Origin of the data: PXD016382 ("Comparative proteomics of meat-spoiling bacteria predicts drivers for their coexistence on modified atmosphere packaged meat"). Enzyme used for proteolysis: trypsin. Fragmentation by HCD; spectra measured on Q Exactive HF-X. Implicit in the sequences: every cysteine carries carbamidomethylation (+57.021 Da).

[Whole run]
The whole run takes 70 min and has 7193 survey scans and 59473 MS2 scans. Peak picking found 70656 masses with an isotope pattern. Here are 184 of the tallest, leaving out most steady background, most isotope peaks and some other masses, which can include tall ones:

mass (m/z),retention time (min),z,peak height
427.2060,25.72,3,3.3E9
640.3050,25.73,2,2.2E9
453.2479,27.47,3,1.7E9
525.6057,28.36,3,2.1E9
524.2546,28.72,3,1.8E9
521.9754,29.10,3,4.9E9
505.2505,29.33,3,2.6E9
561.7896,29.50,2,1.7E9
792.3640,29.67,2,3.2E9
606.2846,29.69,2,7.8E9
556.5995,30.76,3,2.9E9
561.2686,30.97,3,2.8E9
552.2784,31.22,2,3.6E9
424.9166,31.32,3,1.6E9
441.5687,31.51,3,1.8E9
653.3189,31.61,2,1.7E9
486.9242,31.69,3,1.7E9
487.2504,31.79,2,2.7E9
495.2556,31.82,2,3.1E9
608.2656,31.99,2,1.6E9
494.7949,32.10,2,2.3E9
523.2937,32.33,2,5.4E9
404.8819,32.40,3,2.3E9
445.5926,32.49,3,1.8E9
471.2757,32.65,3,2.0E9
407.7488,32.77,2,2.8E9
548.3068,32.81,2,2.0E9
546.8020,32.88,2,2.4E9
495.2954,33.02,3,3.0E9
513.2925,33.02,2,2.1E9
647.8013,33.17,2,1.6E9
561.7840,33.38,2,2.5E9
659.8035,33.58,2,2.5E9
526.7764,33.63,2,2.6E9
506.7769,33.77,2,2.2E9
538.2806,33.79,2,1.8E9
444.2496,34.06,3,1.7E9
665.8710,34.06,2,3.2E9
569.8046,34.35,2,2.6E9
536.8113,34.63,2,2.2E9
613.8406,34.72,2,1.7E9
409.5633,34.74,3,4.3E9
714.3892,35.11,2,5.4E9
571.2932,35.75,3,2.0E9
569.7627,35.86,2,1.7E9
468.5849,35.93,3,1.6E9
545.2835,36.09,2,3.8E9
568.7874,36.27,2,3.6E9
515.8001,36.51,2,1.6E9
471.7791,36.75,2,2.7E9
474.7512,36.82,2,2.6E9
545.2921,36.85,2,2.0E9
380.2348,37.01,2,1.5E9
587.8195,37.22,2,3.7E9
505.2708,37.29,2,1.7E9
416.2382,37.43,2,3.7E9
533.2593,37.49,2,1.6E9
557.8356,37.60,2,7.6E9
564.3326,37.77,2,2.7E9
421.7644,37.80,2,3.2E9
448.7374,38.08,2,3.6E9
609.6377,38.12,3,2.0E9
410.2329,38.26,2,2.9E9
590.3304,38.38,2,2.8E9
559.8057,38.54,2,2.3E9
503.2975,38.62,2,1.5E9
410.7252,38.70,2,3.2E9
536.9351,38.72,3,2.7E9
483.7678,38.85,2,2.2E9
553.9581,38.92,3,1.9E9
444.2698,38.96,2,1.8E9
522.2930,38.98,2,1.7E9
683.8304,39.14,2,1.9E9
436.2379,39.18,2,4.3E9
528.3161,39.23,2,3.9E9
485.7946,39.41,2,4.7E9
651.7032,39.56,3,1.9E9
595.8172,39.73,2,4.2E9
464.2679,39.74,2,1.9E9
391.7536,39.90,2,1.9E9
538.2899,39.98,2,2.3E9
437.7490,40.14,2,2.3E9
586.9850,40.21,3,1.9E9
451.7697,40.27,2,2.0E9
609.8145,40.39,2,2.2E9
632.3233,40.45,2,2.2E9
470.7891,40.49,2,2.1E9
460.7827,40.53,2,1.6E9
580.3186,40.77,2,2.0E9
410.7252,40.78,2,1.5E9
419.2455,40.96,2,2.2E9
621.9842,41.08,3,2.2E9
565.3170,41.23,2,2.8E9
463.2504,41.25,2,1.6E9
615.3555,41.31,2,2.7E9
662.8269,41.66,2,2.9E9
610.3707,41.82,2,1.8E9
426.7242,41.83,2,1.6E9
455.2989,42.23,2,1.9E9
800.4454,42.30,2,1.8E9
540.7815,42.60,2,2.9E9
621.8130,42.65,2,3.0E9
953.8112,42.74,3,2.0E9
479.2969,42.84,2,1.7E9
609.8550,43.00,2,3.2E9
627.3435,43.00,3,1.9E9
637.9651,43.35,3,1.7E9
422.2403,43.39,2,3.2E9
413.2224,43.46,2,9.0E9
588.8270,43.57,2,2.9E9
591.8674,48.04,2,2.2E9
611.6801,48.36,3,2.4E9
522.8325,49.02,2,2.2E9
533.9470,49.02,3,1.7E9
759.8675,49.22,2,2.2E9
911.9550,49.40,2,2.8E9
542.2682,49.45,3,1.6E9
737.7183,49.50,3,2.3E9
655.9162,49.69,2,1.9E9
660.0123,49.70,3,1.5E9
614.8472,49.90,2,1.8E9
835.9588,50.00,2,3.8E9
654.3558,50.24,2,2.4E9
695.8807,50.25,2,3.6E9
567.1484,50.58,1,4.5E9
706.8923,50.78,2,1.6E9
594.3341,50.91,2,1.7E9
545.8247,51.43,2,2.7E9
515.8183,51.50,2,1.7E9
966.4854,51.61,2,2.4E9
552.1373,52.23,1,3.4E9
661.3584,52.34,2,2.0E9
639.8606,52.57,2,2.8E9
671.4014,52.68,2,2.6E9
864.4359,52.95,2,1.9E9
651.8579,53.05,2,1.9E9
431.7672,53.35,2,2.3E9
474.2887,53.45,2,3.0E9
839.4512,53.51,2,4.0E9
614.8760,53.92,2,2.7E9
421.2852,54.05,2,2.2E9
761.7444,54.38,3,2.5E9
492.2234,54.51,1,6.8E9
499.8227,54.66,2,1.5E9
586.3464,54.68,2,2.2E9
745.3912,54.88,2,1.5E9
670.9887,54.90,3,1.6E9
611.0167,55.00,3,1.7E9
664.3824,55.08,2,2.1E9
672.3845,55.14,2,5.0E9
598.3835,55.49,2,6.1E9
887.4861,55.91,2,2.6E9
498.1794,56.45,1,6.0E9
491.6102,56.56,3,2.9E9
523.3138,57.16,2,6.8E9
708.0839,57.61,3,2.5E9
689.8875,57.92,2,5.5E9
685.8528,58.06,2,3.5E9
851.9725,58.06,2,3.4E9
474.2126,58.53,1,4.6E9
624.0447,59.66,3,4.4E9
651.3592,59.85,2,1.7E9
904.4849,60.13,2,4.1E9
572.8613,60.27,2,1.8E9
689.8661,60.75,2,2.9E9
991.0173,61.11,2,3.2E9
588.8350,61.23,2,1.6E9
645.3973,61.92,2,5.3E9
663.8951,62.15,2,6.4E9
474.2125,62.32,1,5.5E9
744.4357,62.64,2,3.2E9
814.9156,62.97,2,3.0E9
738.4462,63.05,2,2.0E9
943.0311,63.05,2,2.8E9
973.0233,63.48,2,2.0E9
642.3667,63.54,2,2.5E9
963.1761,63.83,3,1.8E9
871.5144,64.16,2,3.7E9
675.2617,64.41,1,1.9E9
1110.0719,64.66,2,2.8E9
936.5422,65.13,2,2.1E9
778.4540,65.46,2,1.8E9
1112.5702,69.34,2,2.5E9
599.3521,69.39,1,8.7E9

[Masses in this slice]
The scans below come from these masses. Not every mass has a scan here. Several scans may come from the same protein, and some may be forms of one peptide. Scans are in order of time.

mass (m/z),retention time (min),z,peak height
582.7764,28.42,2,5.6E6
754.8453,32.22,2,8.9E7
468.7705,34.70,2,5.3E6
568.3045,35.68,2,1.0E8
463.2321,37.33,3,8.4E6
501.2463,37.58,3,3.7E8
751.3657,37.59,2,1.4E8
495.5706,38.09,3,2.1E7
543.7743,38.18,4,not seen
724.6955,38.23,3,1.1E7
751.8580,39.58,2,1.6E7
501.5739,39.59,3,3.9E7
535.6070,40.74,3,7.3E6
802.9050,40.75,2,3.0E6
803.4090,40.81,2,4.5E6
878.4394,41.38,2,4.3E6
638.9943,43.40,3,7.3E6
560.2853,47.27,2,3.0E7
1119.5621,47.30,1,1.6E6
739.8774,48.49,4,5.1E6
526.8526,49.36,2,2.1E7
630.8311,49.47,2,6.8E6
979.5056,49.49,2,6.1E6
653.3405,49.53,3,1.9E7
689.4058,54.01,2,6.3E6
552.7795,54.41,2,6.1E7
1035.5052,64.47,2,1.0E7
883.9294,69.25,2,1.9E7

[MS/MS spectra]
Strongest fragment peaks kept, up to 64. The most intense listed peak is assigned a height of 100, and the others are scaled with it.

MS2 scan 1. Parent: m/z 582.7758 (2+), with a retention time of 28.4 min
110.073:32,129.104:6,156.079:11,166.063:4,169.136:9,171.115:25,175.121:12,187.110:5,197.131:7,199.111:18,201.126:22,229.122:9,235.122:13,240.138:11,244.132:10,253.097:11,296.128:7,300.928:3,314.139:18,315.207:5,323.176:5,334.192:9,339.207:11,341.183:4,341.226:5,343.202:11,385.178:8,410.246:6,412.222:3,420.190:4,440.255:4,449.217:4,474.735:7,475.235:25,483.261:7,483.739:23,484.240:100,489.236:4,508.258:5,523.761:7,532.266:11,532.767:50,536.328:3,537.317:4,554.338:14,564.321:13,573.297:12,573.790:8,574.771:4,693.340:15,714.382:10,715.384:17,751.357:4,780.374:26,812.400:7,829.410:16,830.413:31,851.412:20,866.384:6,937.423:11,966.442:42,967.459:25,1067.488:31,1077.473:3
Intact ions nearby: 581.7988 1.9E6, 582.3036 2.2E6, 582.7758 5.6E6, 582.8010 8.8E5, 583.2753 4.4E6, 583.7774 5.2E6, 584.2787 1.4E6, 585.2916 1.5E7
Assignments: {"175.12": "y1 +R", "508.26": "y4 +FAD", "693.34": "y6 +GQ", "780.37": "y7 +S", "851.41": "y8 +A", "966.44": "y9 +D", "1067.49": "y10 +T", "199.11": "b2 +PT", "314.14": "b3 +D", "385.18": "b4 +A", "296.13": "b3-H2O", "171.12": "a2", "420.19": "int. SGQF"}
Best match: PTDASGQFADR (confidence 0.99)

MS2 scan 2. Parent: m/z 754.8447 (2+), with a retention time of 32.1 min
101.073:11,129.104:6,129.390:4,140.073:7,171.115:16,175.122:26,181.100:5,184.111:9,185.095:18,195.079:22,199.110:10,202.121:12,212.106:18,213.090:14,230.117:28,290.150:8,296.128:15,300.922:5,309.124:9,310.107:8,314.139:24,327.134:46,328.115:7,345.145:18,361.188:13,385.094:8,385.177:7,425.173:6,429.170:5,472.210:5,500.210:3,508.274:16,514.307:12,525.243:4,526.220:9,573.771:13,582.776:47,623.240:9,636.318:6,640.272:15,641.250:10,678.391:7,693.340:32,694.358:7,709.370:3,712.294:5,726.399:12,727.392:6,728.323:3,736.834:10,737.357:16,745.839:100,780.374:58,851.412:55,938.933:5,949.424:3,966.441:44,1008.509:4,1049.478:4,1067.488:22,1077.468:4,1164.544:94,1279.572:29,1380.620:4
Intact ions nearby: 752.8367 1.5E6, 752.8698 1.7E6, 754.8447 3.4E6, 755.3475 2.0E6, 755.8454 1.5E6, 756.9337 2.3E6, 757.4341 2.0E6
Against scan 1, the neutral mass is about 344.14 Da heavier. Recurring here: scan 1's y1, y6, y7, y8, y9 and y10.
Assignments: {"175.12": "y1 +R", "290.15": "y2 +D", "361.19": "y3 +A", "636.32": "y5 +QF", "693.34": "y6 +G", "780.37": "y7 +S", "851.41": "y8 +A", "966.44": "y9 +D", "1067.49": "y10 +T", "1164.54": "y11 +P", "582.78": "y11++", "1279.57": "y12 +D", "1380.62": "y13 +T", "230.12": "b2 +QT", "345.15": "b3 +D", "1049.48": "y10-H2O", "525.24": "y10-H2O++", "573.77": "y11-H2O++", "212.11": "b2-H2O", "213.09": "b2-NH3", "327.13": "b3-H2O", "328.12": "b3-NH3", "425.17": "b4-NH3", "526.22": "b5-NH3", "640.27": "b6-H2O", "641.25": "b6-NH3", "712.29": "b7-NH3", "101.07": "a1", "202.12": "a2", "745.84": "prec-H2O++", "171.12": "int. PT-CO", "181.10": "int. PT-H2O", "199.11": "int. PT", "296.13": "int. TDP-H2O", "314.14": "int. TDP", "385.18": "int. PTDA", "429.17": "int. DPTD", "472.21": "int. PTDAS"}
Best match: QTDPTDASGQFADR (confidence 0.99)

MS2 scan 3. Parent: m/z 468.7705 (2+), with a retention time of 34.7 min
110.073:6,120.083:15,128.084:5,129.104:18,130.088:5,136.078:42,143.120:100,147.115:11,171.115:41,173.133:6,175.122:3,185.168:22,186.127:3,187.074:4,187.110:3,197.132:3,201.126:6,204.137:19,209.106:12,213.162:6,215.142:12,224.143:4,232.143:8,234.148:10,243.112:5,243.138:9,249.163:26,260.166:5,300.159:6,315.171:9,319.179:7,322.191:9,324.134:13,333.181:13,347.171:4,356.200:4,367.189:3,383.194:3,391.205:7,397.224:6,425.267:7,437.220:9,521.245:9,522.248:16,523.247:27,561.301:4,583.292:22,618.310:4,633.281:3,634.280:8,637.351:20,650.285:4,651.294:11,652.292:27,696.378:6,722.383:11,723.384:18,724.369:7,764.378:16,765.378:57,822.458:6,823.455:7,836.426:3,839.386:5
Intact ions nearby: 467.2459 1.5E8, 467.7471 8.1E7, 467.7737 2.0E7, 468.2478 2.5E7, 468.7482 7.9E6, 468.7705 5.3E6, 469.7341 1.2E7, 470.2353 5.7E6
Assignments: {"175.12": "y1 +R", "425.27": "y3 +HI", "637.35": "y5 +PD", "319.18": "y5++", "823.46": "y7 +SV", "201.13": "b2 +IS", "173.13": "a2", "110.07": "immonium H"}
Best match: ISVPDHIR (confidence 0.90)

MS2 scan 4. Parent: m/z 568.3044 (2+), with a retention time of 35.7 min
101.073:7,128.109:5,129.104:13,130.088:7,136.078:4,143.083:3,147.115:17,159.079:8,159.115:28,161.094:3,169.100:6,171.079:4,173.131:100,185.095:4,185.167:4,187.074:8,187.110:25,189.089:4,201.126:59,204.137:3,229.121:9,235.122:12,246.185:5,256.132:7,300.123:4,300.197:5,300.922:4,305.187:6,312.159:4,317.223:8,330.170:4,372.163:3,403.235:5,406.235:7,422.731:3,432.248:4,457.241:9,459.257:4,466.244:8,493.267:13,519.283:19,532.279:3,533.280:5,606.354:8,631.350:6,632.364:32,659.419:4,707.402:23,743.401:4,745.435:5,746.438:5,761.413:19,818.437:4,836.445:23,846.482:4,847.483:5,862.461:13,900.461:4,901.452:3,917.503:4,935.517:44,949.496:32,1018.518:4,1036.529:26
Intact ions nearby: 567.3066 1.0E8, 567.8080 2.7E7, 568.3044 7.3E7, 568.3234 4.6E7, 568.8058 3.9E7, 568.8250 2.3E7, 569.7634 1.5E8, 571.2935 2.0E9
Assignments: {"147.12": "y1 +K", "246.19": "y2 +V", "317.22": "y3 +A", "432.25": "y4 +D", "519.28": "y5 +S", "632.36": "y6 +L", "761.41": "y7 +E", "862.46": "y8 +T", "949.50": "y9 +S", "1036.53": "y10 +S", "187.11": "b2 +VS", "129.10": "y1-H2O", "130.09": "y1-NH3", "300.20": "y3-NH3", "743.40": "y7-H2O", "422.73": "y8-H2O++", "466.24": "y9-H2O++", "1018.52": "y10-H2O", "169.10": "b2-H2O", "256.13": "b3-H2O", "159.12": "a2", "312.16": "int. ELS-H2O", "330.17": "int. ELS"}
Best match: VSSTELSDAVK (confidence 0.99)
Looks chimeric with: TVVETLSTTGK/2 at m/z 568.33, with b2 201.13, y2 204.14, y3 305.19, y4 406.24, y5 493.27, y6 606.35, y7 707.40, y8 836.45, y9 935.52

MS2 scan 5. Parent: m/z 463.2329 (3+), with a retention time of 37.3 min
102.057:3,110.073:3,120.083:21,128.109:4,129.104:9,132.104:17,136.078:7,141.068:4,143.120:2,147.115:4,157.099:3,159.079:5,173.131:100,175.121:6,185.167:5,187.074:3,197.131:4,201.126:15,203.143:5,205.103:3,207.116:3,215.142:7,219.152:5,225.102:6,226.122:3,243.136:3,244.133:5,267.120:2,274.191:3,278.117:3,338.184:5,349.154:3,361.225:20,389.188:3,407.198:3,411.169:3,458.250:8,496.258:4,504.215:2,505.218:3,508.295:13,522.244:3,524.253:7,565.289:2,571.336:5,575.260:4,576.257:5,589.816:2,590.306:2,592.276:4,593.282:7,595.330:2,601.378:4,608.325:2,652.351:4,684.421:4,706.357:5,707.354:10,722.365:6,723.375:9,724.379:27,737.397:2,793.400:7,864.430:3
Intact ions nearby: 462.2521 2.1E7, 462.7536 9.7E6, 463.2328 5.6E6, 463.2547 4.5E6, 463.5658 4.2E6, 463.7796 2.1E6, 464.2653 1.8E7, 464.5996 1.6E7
Assignments: {"175.12": "y1 +R", "274.19": "y2 +V", "361.23": "y3 +S", "508.30": "y4 +F", "595.33": "y5 +S", "652.35": "y6 +G", "864.43": "y8 +PD", "187.07": "b2 +GE", "411.17": "b4 +SH", "524.25": "b5 +L", "159.08": "a2", "496.26": "a5", "338.18": "int. SHL", "504.22": "int. PDGSF", "102.06": "immonium E", "110.07": "immonium H", "120.08": "immonium F"}
Best match: GESHLPDGSFSVR (confidence 0.99)

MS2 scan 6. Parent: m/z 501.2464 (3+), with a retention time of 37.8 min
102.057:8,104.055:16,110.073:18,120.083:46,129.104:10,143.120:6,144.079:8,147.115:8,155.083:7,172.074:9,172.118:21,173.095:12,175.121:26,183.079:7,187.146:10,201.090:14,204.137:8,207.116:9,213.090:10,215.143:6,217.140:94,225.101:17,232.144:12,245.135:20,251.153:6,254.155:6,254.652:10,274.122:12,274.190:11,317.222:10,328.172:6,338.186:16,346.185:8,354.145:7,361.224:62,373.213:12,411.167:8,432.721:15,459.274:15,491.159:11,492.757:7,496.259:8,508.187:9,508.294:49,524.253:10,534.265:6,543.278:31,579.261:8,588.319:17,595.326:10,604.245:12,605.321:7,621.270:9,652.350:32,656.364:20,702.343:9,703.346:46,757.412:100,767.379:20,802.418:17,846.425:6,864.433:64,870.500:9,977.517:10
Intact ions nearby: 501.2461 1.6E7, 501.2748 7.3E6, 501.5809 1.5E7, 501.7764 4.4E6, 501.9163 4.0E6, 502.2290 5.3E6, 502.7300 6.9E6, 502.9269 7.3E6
Against scan 5, this peptide measures about 114.04 Da heavier. The peaks in common include scan 5's y1, y2, y3, y4, y5, y6 and y8.
Assignments: {"175.12": "y1 +R", "274.19": "y2 +V", "361.22": "y3 +S", "508.29": "y4 +F", "254.65": "y4++", "595.33": "y5 +S", "652.35": "y6 +G", "767.38": "y7 +D", "864.43": "y8 +P", "432.72": "y8++", "977.52": "y9 +L", "172.07": "b2 +NG", "846.43": "y8-H2O", "508.19": "b5-NH3", "621.27": "b6-NH3", "144.08": "a2", "338.19": "int. SHL", "354.15": "int. ESH", "411.17": "int. GESH", "102.06": "immonium E", "110.07": "immonium H", "120.08": "immonium F"}
Best match: NGESHLPDGSFSVR (confidence 0.99)

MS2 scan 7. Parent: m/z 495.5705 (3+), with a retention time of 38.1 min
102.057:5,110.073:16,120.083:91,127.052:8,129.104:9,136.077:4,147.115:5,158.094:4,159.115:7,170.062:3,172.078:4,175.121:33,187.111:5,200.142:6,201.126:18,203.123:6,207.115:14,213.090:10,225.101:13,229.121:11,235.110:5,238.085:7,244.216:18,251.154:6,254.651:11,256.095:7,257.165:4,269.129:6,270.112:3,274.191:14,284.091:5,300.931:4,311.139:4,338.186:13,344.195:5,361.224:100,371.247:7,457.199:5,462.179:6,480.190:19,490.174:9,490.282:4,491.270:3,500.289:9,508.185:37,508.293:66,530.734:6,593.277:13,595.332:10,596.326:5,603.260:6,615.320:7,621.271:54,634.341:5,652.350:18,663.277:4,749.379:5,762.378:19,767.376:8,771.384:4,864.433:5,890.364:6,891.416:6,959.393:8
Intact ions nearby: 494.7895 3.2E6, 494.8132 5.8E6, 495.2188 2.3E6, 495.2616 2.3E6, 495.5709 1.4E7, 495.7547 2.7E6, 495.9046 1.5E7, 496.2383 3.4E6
Compared with scan 6, this peptide measures about 17.03 Da lighter. The peaks in common include that scan's y2, y3, y4, y4++, y5, y6, y7 and y8.
Assignments: {"175.12": "y1 +R", "274.19": "y2 +V", "361.22": "y3 +S", "508.29": "y4 +F", "254.65": "y4++", "595.33": "y5 +S", "652.35": "y6 +G", "767.38": "y7 +D", "864.43": "y8 +P", "284.09": "b3 +N[Ammonia-loss]GE", "508.19": "b5 +SH", "621.27": "b6 +L", "311.14": "b6++", "158.09": "y1-NH3", "257.17": "y2-NH3", "344.20": "y3-NH3", "490.28": "y4-H2O", "491.27": "y4-NH3", "634.34": "y6-H2O", "490.17": "b5-H2O", "603.26": "b6-H2O", "959.39": "b10-H2O", "127.05": "a2", "256.10": "a3", "480.19": "a5", "593.28": "a6", "159.12": "int. SV-CO", "187.11": "int. SV", "207.12": "int. SF-CO", "213.09": "int. PD", "225.10": "int. SH", "235.11": "int. SF", "251.15": "int. HL", "270.11": "int. PDG", "338.19": "int. SHL", "102.06": "immonium E", "110.07": "immonium H", "120.08": "immonium F"}
Best match: N[Ammonia-loss]GESHLPDGSFSVR (confidence 0.70)

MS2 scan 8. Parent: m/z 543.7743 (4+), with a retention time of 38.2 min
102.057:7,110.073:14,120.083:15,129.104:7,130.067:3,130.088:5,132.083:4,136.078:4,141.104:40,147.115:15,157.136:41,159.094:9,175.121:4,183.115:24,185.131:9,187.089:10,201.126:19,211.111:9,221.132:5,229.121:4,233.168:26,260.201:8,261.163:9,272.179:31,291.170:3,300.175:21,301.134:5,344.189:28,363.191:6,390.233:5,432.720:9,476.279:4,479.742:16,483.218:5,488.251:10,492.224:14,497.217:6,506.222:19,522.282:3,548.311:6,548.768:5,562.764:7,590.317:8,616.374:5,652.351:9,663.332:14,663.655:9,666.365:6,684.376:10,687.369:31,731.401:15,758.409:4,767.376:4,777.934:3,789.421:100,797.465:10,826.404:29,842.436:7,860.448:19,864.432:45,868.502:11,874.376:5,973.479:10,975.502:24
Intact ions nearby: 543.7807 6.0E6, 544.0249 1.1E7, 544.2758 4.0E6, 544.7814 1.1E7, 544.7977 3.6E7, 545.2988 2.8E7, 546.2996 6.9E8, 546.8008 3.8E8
Relative to scan 6, this peptide measures about 670.35 Da heavier. Recurring here: scan 6's y1, y6, y7, y8 and y8++.
Assignments: {"175.12": "y1 +R", "652.35": "y6", "767.38": "y7 +D", "864.43": "y8 +P", "432.72": "y8++", "185.13": "b2 +AI", "157.14": "a2", "102.06": "immonium E", "110.07": "immonium H", "120.08": "immonium F"}
Best match: AINTGGRN[Deamidated]GESHLPDGSFSVR (confidence 0.60) / AIN[Deamidated]TGGRNGESHLPDGSFSVR (confidence 0.15)

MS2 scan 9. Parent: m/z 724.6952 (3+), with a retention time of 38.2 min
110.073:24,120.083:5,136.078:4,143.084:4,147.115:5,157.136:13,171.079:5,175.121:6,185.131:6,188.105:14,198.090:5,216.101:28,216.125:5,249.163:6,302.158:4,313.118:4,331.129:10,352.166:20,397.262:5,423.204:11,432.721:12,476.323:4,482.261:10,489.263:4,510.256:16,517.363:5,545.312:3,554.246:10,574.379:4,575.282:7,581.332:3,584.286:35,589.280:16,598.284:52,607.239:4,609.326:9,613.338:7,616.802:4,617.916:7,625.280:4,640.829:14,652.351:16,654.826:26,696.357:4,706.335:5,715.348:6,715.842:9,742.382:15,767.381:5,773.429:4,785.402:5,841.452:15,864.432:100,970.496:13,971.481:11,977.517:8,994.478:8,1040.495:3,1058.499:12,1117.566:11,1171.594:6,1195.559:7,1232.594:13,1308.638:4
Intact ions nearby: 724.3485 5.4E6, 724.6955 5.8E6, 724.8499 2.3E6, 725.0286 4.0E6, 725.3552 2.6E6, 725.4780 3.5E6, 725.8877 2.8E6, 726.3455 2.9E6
Against scan 6, the neutral mass is about 670.35 Da heavier. Shared peaks include scan 6's y1, y6, y7, y8, y8++ and y9.
Assignments: {"175.12": "y1 +R", "652.35": "y6", "767.38": "y7 +D", "864.43": "y8 +P", "432.72": "y8++", "977.52": "y9 +L", "489.26": "y9++", "994.48": "y19++", "185.13": "b2 +AI", "785.40": "b8", "1058.50": "b11 +GES", "1195.56": "b12 +H", "598.28": "b12++", "1308.64": "b13 +L", "654.83": "b13++", "1040.50": "b11-H2O", "589.28": "b12-H2O++", "157.14": "a2", "188.11": "int. NT-CO", "198.09": "int. NT-H2O", "216.10": "int. NT", "110.07": "immonium H", "120.08": "immonium F"}
Best match: AINTGGRN[Deamidated]GESHLPDGSFSVR (confidence 0.75) / AIN[Deamidated]TGGRNGESHLPDGSFSVR (confidence 0.10)

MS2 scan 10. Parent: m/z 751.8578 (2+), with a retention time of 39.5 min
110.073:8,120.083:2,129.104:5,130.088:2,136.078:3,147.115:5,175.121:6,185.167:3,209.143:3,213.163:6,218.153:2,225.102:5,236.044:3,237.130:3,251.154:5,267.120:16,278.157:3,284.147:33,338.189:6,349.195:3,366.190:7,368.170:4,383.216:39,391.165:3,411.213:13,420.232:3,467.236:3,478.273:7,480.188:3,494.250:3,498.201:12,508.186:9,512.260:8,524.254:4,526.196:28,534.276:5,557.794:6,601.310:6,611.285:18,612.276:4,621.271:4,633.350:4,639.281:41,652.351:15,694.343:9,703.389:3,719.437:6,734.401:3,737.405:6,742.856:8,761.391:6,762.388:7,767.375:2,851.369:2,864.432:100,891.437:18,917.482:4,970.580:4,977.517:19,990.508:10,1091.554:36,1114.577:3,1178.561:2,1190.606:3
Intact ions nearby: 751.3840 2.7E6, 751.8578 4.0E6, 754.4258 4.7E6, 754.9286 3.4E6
Compared with scan 6, the neutral mass is about 0.98 Da heavier. Shared peaks include that scan's y1, y6, y7, y8 and y9.
Assignments: {"175.12": "y1 +R", "652.35": "y6", "767.38": "y7 +D", "864.43": "y8 +P", "977.52": "y9 +L", "1114.58": "y10 +H", "557.79": "y10++", "601.31": "y11++ +S", "694.34": "y13++ +GE", "526.20": "b5", "639.28": "b6 +L", "851.37": "b8 +PD", "508.19": "b5-H2O", "621.27": "b6-H2O", "498.20": "a5", "611.29": "a6", "742.86": "prec-H2O++", "225.10": "int. SH", "251.15": "int. HL", "338.19": "int. SHL", "110.07": "immonium H", "120.08": "immonium F"}
Best match: N[Deamidated]GESHLPDGSFSVR (confidence 0.99)

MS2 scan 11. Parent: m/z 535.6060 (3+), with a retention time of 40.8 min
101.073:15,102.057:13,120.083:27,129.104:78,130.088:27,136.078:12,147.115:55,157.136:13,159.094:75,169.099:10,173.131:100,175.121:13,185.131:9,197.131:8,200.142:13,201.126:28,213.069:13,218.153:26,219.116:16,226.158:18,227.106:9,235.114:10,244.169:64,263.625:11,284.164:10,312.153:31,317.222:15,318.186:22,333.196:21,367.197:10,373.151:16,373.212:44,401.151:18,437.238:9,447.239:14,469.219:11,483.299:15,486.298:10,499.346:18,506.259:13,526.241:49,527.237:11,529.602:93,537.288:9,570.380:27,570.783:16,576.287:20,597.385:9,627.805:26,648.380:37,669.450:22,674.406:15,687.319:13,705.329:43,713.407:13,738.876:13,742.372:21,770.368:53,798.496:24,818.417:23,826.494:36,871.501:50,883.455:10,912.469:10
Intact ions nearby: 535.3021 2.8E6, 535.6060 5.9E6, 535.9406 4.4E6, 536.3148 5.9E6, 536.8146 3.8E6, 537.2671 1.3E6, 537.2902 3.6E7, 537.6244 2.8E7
Assignments: {"147.12": "y1 +K", "333.20": "y2 +W", "447.24": "y3 +N", "576.29": "y4 +E", "705.33": "y5 +E", "818.42": "y6 +L", "738.88": "y13++", "129.10": "y1-H2O", "130.09": "y1-NH3", "687.32": "y5-H2O", "469.22": "b5-NH3", "235.11": "b5-NH3++", "526.24": "b6-NH3", "263.63": "b6-NH3++", "312.15": "b7-NH3++", "770.37": "b8-NH3", "883.46": "b9-NH3", "506.26": "b10-H2O++", "570.78": "b11-H2O++", "627.81": "b12-H2O++", "101.07": "a1", "529.60": "prec-H2O+++", "102.06": "immonium E", "120.08": "immonium F", "159.09": "immonium W"}
Best match: QGSGRGPFLEENWK (confidence 0.99)

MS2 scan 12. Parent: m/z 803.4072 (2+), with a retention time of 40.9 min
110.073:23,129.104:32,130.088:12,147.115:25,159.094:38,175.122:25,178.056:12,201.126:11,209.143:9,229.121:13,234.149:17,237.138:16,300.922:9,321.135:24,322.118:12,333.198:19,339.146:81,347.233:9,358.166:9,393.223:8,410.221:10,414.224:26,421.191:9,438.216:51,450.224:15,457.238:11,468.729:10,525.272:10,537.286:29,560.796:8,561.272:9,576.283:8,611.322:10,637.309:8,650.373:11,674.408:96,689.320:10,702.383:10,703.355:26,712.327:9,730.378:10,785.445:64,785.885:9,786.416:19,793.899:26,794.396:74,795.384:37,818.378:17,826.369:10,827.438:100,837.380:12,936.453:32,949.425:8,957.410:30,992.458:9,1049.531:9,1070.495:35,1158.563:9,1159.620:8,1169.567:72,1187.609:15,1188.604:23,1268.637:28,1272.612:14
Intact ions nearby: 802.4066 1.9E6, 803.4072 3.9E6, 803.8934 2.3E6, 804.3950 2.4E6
Assignments: {"147.12": "y1 +K", "333.20": "y2 +W", "576.28": "y4 +EN", "1158.56": "b11", "1272.61": "b12 +N", "129.10": "y1-H2O", "130.09": "y1-NH3", "793.90": "prec-H2O++", "794.40": "prec-NH3++", "159.09": "immonium W"}
Best match: QGSGRGPFLEENWK selected as M+1 (confidence 0.75)

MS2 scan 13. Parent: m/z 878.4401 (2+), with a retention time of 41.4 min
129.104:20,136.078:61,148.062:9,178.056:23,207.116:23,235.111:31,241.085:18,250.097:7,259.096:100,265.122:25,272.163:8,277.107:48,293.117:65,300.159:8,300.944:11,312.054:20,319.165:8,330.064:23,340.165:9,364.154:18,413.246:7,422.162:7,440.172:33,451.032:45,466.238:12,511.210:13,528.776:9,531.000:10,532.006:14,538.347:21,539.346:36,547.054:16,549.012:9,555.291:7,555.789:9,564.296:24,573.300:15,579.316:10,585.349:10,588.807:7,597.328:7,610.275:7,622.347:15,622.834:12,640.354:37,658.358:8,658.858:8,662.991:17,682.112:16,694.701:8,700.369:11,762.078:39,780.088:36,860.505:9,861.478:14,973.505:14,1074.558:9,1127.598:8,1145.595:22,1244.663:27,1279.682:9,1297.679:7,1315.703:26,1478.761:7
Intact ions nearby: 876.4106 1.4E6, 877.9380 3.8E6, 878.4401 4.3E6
Assignments: {"148.06": "y1 +E", "277.11": "y2 +E", "440.17": "y3 +Y", "511.21": "y4 +A", "610.28": "y5 +V", "585.35": "b6", "700.37": "b7 +D", "973.51": "b10 +SSV", "1074.56": "b11 +T", "1145.60": "b12 +A", "573.30": "b12++", "1244.66": "b13 +V", "622.83": "b13++", "1315.70": "b14 +A", "658.36": "b14++", "1478.76": "b15 +Y", "259.10": "y2-H2O", "422.16": "y3-H2O", "528.78": "b11-H2O++", "564.30": "b12-H2O++", "1297.68": "b14-H2O", "272.16": "int. VTA", "364.15": "int. AYE", "136.08": "immonium Y", "658.86": "b14++ M+1"}
Best match: ATKGNIDSSVTAVAYEE selected as M+1 (confidence 0.99)

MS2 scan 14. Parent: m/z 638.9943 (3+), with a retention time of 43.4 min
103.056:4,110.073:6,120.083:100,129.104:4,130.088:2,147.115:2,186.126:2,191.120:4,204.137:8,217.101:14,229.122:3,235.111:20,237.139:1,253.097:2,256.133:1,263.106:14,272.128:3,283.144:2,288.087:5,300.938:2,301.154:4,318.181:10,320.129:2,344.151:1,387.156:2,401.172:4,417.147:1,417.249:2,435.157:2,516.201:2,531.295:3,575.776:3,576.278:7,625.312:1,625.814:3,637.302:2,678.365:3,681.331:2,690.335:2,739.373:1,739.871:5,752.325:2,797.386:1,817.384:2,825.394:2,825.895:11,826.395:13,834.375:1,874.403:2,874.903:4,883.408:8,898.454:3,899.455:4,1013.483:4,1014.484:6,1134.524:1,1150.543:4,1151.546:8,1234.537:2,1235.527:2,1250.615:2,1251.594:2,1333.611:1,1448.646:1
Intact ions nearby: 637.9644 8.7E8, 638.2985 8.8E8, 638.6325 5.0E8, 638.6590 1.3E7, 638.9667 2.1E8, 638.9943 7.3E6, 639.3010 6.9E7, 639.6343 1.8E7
Assignments: no assignments
Best match: unassigned

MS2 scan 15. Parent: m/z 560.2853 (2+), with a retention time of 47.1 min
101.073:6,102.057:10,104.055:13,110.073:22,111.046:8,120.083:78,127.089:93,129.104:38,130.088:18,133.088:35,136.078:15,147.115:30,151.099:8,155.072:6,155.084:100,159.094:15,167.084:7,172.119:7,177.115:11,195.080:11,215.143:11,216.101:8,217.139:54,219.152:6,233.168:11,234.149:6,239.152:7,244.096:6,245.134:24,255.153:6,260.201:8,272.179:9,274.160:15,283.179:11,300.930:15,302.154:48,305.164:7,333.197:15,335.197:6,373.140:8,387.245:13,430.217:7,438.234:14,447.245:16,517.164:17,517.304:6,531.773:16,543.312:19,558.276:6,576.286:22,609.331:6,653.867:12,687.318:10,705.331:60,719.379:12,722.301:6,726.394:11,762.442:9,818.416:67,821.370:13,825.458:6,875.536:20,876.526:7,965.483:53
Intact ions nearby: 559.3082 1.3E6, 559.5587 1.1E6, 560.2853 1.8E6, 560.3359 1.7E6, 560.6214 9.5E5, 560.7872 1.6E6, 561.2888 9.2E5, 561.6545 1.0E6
Compared with scan 11, this peptide measures about 485.24 Da lighter. Recurring here: that scan's y1, y2, y3, y4, y5 and y6.
Assignments: {"147.12": "y1 +K", "333.20": "y2 +W", "447.25": "y3 +N", "576.29": "y4 +E", "705.33": "y5 +E", "818.42": "y6 +L", "965.48": "y7 +F", "531.77": "y8++ +P", "155.08": "b2 +GP", "302.15": "b3 +F", "129.10": "y1-H2O", "130.09": "y1-NH3", "430.22": "y3-NH3", "558.28": "y4-H2O", "687.32": "y5-H2O", "127.09": "a2", "274.16": "a3", "216.10": "int. EN-CO", "244.10": "int. EN", "245.13": "int. PF", "373.14": "int. EEN", "102.06": "immonium E", "120.08": "immonium F", "159.09": "immonium W"}
Best match: GPFLEENWK (confidence 0.99)

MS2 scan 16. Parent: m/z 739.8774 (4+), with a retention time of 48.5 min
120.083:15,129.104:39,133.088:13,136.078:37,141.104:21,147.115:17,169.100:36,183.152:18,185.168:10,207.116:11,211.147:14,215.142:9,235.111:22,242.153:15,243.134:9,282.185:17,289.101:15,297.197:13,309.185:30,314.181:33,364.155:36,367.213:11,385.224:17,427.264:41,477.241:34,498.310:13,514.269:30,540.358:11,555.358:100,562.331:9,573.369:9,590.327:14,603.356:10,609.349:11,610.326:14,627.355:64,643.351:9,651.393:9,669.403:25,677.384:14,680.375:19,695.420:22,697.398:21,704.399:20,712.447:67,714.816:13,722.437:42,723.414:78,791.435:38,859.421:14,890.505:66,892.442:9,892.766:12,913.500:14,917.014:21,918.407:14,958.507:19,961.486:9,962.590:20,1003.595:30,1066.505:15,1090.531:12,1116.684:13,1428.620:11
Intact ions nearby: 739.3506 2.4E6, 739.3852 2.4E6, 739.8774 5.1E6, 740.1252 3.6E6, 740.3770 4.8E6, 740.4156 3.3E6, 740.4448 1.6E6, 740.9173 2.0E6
Assignments: {"147.12": "y1 +K", "1428.62": "y11", "714.82": "y11++", "918.41": "y14++ +PFY", "1066.51": "y17++ +PAK", "859.42": "y21+++", "892.44": "y22+++ +V", "169.10": "b2 +AP", "282.19": "b3 +I", "913.50": "b17++", "129.10": "y1-H2O", "141.10": "a2", "120.08": "immonium F", "136.08": "immonium Y"}
Best match: APIVTTIEPAKPFYPAEDYHQDYYK (confidence 0.90)
Looks chimeric with: YAELIVSTGVNVSK/2 at m/z 740.42, with b2 235.11, b3 364.16, b4 477.24, b5 590.33, y6 603.36, y7 704.40, y8 791.44, y9 890.51, y10 1003.60, y11 1116.68

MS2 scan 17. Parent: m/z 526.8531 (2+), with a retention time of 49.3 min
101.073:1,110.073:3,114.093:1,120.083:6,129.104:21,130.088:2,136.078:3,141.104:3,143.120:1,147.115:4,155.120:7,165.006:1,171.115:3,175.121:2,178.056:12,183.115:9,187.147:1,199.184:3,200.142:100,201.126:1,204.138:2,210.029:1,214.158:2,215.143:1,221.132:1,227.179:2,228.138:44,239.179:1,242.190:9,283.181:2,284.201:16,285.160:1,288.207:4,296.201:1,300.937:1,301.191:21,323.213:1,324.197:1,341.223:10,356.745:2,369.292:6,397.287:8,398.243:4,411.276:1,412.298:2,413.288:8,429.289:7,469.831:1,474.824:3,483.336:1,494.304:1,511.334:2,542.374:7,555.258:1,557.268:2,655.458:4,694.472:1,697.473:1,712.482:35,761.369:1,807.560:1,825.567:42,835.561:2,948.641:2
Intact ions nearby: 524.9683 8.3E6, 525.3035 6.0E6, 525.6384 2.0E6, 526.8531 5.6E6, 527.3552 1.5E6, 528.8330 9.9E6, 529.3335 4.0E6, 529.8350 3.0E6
Assignments: {"147.12": "y1 +K", "204.14": "y2 +G", "301.19": "y3 +P", "429.29": "y4 +K", "542.37": "y5 +L", "655.46": "y6 +L", "712.48": "y7 +G", "356.75": "y7++", "825.57": "y8 +L", "413.29": "y8++", "469.83": "y9++ +I", "228.14": "b2 +NI", "341.22": "b3 +L", "398.24": "b4 +G", "511.33": "b5 +L", "129.10": "y1-H2O", "130.09": "y1-NH3", "283.18": "y3-H2O", "411.28": "y4-H2O", "323.21": "b3-H2O", "324.20": "b3-NH3", "494.30": "b5-NH3", "200.14": "a2", "483.34": "a5", "143.12": "int. LG-CO", "171.12": "int. LG", "199.18": "int. IL-CO", "227.18": "int. IL", "242.19": "int. LK", "284.20": "int. ILG", "397.29": "int. ILGL", "412.30": "int. GLLK"}
Best match: NILGLLKPGK (confidence 0.99)

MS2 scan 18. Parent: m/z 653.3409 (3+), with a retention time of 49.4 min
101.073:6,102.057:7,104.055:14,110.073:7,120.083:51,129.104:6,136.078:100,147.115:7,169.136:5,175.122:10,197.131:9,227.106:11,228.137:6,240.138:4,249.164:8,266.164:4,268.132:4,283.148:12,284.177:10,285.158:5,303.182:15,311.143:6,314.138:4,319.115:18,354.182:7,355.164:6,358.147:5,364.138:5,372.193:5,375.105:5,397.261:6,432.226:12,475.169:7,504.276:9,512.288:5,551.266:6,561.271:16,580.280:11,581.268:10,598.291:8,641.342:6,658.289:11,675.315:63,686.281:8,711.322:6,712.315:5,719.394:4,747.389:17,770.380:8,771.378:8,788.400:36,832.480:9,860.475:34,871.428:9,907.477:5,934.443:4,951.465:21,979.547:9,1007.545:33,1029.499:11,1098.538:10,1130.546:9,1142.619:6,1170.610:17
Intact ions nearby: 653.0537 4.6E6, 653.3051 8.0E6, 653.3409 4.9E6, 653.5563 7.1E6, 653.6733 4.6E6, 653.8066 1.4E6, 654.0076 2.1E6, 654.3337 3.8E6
Assignments: {"175.12": "y1 +R", "303.18": "y2 +Q", "432.23": "y3 +E", "561.27": "y4 +E", "675.32": "y5 +N", "788.40": "y6 +L", "951.47": "y7 +Y", "1098.54": "y8 +F", "907.48": "y14++", "551.27": "b5", "747.39": "b7 +PV", "860.48": "b8 +I", "1007.55": "b9 +F", "504.28": "b9++", "1170.61": "b10 +Y", "658.29": "y5-NH3", "771.38": "y6-NH3", "934.44": "y7-NH3", "719.39": "a7", "832.48": "a8", "979.55": "a9", "1142.62": "a10", "169.14": "int. PV-CO", "197.13": "int. PV", "228.14": "int. LN", "283.15": "int. FY-CO", "311.14": "int. FY", "101.07": "immonium Q", "102.06": "immonium E", "120.08": "immonium F", "136.08": "immonium Y"}
Best match: GSSYRPVIFYLNEEQR (confidence 0.99)

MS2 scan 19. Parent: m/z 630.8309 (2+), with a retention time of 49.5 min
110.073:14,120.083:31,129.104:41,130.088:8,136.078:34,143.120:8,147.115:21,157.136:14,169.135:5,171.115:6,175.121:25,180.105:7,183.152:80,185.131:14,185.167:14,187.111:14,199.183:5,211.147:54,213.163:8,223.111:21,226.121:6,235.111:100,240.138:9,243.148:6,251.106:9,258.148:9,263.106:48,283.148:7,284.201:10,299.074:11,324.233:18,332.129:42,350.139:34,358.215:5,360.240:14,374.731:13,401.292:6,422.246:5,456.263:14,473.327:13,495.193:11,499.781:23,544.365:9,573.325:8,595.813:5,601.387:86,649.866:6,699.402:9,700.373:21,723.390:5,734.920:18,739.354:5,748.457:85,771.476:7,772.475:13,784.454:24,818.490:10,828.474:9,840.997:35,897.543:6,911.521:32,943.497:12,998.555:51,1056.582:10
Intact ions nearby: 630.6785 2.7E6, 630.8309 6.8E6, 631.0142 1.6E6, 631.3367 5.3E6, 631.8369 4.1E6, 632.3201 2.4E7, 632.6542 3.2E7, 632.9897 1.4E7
Assignments: {"175.12": "y1 +R", "360.24": "y3 +GK", "473.33": "y4 +L", "544.37": "y5 +A", "601.39": "y6 +G", "748.46": "y7 +F", "374.73": "y7++", "911.52": "y8 +Y", "456.26": "y8++", "998.56": "y9 +S", "499.78": "y9++", "263.11": "b2 +DF", "350.14": "b3 +S", "332.13": "b3-H2O", "495.19": "b4-H2O", "235.11": "a2", "143.12": "int. LG-CO", "157.14": "int. AL-CO", "171.12": "int. LG", "185.13": "int. AL", "223.11": "int. SY-CO", "251.11": "int. SY", "120.08": "immonium F", "136.08": "immonium Y"}
Best match: DFSYFGALGKR (confidence 0.99)

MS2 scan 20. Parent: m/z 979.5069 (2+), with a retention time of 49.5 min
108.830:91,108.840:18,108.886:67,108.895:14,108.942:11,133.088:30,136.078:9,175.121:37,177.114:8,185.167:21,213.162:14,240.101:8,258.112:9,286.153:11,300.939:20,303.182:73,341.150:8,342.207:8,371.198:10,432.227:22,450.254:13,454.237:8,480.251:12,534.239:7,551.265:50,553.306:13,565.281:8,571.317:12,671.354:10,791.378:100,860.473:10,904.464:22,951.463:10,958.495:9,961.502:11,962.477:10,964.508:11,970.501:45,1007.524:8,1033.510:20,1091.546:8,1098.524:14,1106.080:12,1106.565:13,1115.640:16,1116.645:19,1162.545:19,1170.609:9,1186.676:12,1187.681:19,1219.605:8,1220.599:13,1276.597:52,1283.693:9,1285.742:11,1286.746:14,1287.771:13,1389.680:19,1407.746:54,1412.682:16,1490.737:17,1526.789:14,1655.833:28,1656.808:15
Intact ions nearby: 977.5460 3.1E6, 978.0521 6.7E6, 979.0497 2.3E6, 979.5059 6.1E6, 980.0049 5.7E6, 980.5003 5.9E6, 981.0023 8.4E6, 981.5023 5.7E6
Same neutral mass as scan 18, in a different charge state and at about the same time. Shared peaks include that scan's b5, b8, b10, y1, y2, y3, y7 and y8.
Assignments: {"175.12": "y1 +R", "303.18": "y2 +Q", "432.23": "y3 +E", "951.46": "y7", "1098.52": "y8 +F", "1407.75": "y11 +PVI", "551.27": "b5", "860.47": "b8 +PVI", "1170.61": "b10 +FY", "1283.69": "b11 +L", "1526.79": "b13 +NE", "1655.83": "b14 +E", "286.15": "y2-NH3", "534.24": "b5-NH3", "970.50": "prec-H2O++", "136.08": "immonium Y"}
Best match: GSSYRPVIFYLNEEQR (confidence 0.99)

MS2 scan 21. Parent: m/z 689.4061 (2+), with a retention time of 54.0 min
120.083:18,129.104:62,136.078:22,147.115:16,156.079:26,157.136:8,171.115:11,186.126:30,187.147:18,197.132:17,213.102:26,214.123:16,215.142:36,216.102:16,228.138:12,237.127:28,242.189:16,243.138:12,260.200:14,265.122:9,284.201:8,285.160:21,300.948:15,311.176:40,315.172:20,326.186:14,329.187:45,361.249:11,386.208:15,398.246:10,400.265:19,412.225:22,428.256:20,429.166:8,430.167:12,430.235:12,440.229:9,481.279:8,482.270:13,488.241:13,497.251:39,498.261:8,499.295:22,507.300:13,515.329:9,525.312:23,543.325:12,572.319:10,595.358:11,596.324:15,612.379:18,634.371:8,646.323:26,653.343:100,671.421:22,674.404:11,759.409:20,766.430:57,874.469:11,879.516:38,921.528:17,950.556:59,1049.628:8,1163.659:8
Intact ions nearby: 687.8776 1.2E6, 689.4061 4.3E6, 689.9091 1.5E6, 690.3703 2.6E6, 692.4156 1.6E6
Assignments: {"156.08": "y1 +H", "213.10": "y2 +G", "326.19": "y3 +L", "440.23": "y4 +N", "497.25": "y5 +G", "596.32": "y6 +V", "653.34": "y7 +G", "766.43": "y8 +I", "879.52": "y9 +L", "950.56": "y10 +A", "1049.63": "y11 +V", "525.31": "y11++", "1163.66": "y12 +N", "215.14": "b2 +LT", "329.19": "b3 +N", "428.26": "b4 +V", "499.30": "b5 +A", "612.38": "b6 +L", "197.13": "b2-H2O", "311.18": "b3-H2O", "481.28": "b5-H2O", "482.27": "b5-NH3", "595.36": "b6-NH3", "187.15": "a2", "171.12": "int. VA", "186.13": "int. NV-CO", "214.12": "int. NV", "216.10": "int. TN", "228.14": "int. NL", "284.20": "int. VAL", "285.16": "int. NVA", "315.17": "int. TNV", "386.21": "int. TNVA", "398.25": "int. NVAL"}
Best match: LTNVALIGVGNLGH (confidence 0.99)

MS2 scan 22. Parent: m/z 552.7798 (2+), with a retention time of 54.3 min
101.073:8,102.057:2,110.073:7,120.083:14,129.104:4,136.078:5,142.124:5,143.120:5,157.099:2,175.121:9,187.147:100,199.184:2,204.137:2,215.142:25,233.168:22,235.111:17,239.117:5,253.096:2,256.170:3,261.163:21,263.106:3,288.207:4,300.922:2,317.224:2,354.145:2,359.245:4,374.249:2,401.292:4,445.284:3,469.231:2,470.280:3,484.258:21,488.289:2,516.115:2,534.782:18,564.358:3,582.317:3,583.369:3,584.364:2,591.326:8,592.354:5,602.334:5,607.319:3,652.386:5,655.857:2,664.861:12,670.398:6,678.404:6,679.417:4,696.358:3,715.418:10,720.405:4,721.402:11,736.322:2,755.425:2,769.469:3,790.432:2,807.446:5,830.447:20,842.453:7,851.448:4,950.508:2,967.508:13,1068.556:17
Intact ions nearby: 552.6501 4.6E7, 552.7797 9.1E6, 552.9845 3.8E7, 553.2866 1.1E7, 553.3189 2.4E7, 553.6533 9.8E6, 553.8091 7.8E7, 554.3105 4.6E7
Against scan 19, this peptide measures about 156.10 Da lighter. The peaks in common include scan 19's b2. Shifted by that mass: scan 19's y3 to 204.14 (y2 here), y4 to 317.22 (y3 here), y6 to 445.28 (y5 here), y7 to 592.35 (y6 here), y8 to 755.43 (y7 here).
Assignments: {"204.14": "y2 +GK", "317.22": "y3 +L", "445.28": "y5 +GA", "592.35": "y6 +F", "755.43": "y7 +Y", "842.45": "y8 +S", "263.11": "b2 +DF", "129.10": "y1-H2O", "235.11": "a2", "120.08": "immonium F", "136.08": "immonium Y"}
Best match: DFSYFGALGK (confidence 0.90)

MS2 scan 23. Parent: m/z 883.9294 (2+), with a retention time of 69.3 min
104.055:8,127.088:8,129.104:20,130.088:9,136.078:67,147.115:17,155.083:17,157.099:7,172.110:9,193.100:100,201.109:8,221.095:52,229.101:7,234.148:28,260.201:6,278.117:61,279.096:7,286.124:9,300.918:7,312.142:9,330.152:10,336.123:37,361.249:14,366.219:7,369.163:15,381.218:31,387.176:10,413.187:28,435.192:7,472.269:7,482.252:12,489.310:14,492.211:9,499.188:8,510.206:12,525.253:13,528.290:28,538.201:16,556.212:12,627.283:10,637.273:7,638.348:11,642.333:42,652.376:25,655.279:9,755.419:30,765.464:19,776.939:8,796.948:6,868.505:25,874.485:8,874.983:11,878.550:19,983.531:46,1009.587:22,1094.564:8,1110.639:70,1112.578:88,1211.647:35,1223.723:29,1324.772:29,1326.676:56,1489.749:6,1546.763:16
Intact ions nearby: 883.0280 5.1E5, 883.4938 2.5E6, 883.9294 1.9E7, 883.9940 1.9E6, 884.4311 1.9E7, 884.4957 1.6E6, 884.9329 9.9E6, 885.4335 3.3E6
Assignments: {"147.12": "y1 +K", "234.15": "y2 +S", "381.22": "y3 +F", "528.29": "y4 +F", "642.33": "y5 +N", "755.42": "y6 +L", "868.51": "y7 +L", "983.53": "y8 +D", "1112.58": "y9 +E", "1211.65": "y10 +V", "1326.68": "y11 +D", "1489.75": "y12 +Y", "1546.76": "y13 +G", "221.10": "b2 +GY", "278.12": "b3 +G", "556.21": "b5 +YD", "655.28": "b6 +V", "129.10": "y1-H2O", "130.09": "y1-NH3", "1094.56": "y9-H2O", "538.20": "b5-H2O", "637.27": "b6-H2O", "193.10": "a2", "627.28": "a6", "336.12": "int. GYD", "435.19": "int. GYDV", "499.19": "int. YGYD", "136.08": "immonium Y"}
Best match: GYGYDVEDLLNFFSK (confidence 0.99)
Looks chimeric with: GVGPMTITMLLYQTIK/2 at m/z 883.49, with b2 157.10, y2 260.20, y3 361.25, y4 489.31, y5 652.38, y6 765.46, y7 878.55, y8 1009.59, y9 1110.64, y10 1223.72, y11 1324.77

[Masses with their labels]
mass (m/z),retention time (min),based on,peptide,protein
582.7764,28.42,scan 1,PTDASGQFADR,msrA
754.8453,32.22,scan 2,QTDPTDASGQFADR,msrA
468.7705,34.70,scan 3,ISVPDHIR,rex
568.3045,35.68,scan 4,VSSTELSDAVK,rex
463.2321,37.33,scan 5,GESHLPDGSFSVR,Organic hydroperoxide resistance protein (A0A2R7ZW27)
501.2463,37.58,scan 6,NGESHLPDGSFSVR,Organic hydroperoxide resistance protein (A0A2R7ZW27)
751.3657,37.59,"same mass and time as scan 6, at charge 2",NGESHLPDGSFSVR,Organic hydroperoxide resistance protein (A0A2R7ZW27)
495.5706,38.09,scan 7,N[Ammonia-loss]GESHLPDGSFSVR (uncertain),"Organic hydroperoxide resistance protein (A0A2R7ZW27), if the peptide is right"
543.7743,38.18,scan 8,AINTGGRN[Deamidated]GESHLPDGSFSVR (uncertain),"Organic hydroperoxide resistance protein (A0A2R7ZW27), if the peptide is right"
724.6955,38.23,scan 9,AINTGGRN[Deamidated]GESHLPDGSFSVR (site uncertain),Organic hydroperoxide resistance protein (A0A2R7ZW27)
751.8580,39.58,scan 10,N[Deamidated]GESHLPDGSFSVR,Organic hydroperoxide resistance protein (A0A2R7ZW27)
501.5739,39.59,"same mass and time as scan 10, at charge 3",N[Deamidated]GESHLPDGSFSVR,Organic hydroperoxide resistance protein (A0A2R7ZW27)
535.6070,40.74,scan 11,QGSGRGPFLEENWK,msrA
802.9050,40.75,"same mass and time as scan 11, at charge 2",QGSGRGPFLEENWK,msrA
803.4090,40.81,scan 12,QGSGRGPFLEENWK selected as M+1 (uncertain),"msrA, if the peptide is right"
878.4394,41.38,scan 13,ATKGNIDSSVTAVAYEE selected as M+1,Organic hydroperoxide resistance protein (A0A2R7ZW27)
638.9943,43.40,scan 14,unassigned,-
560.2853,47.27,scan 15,GPFLEENWK,msrA
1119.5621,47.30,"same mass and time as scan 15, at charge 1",GPFLEENWK,msrA
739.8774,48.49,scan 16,APIVTTIEPAKPFYPAEDYHQDYYK,a variant or close relative of msrA
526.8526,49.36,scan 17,NILGLLKPGK,Zinc ABC transporter ATP-binding protein (A0A2R8A3G3)
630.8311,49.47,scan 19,DFSYFGALGKR,rex
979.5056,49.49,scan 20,GSSYRPVIFYLNEEQR,msrA
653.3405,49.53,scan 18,GSSYRPVIFYLNEEQR,msrA
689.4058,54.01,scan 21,LTNVALIGVGNLGH,rex
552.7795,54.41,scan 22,DFSYFGALGK,rex
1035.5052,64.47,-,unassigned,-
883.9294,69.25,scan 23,GYGYDVEDLLNFFSK,rex

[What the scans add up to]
- Scans 1, 2, 11, 15, 16, 18 and 20: 6 peptides of Peptide methionine sulfoxide reductase MsrA (msrA, A0AAW8REB5) or of its close relatives. Scan 12 may belong here too.
- Scans 3, 4, 19, 21, 22 and 23: 6 peptides of Redox-sensing transcriptional repressor Rex (rex, A0A2R7ZX30). These scans cover residues 32-42, 51-76, 83-96 and 181-188 of its 219 residues.
- Scans 5, 6, 9, 10 and 13: 4 peptides of Organic hydroperoxide resistance protein (CKN69_08825, A0A2R7ZW27). These scans cover residues 12-32 and 128-144 of its 144 residues. Scans 7 and 8 may belong here too.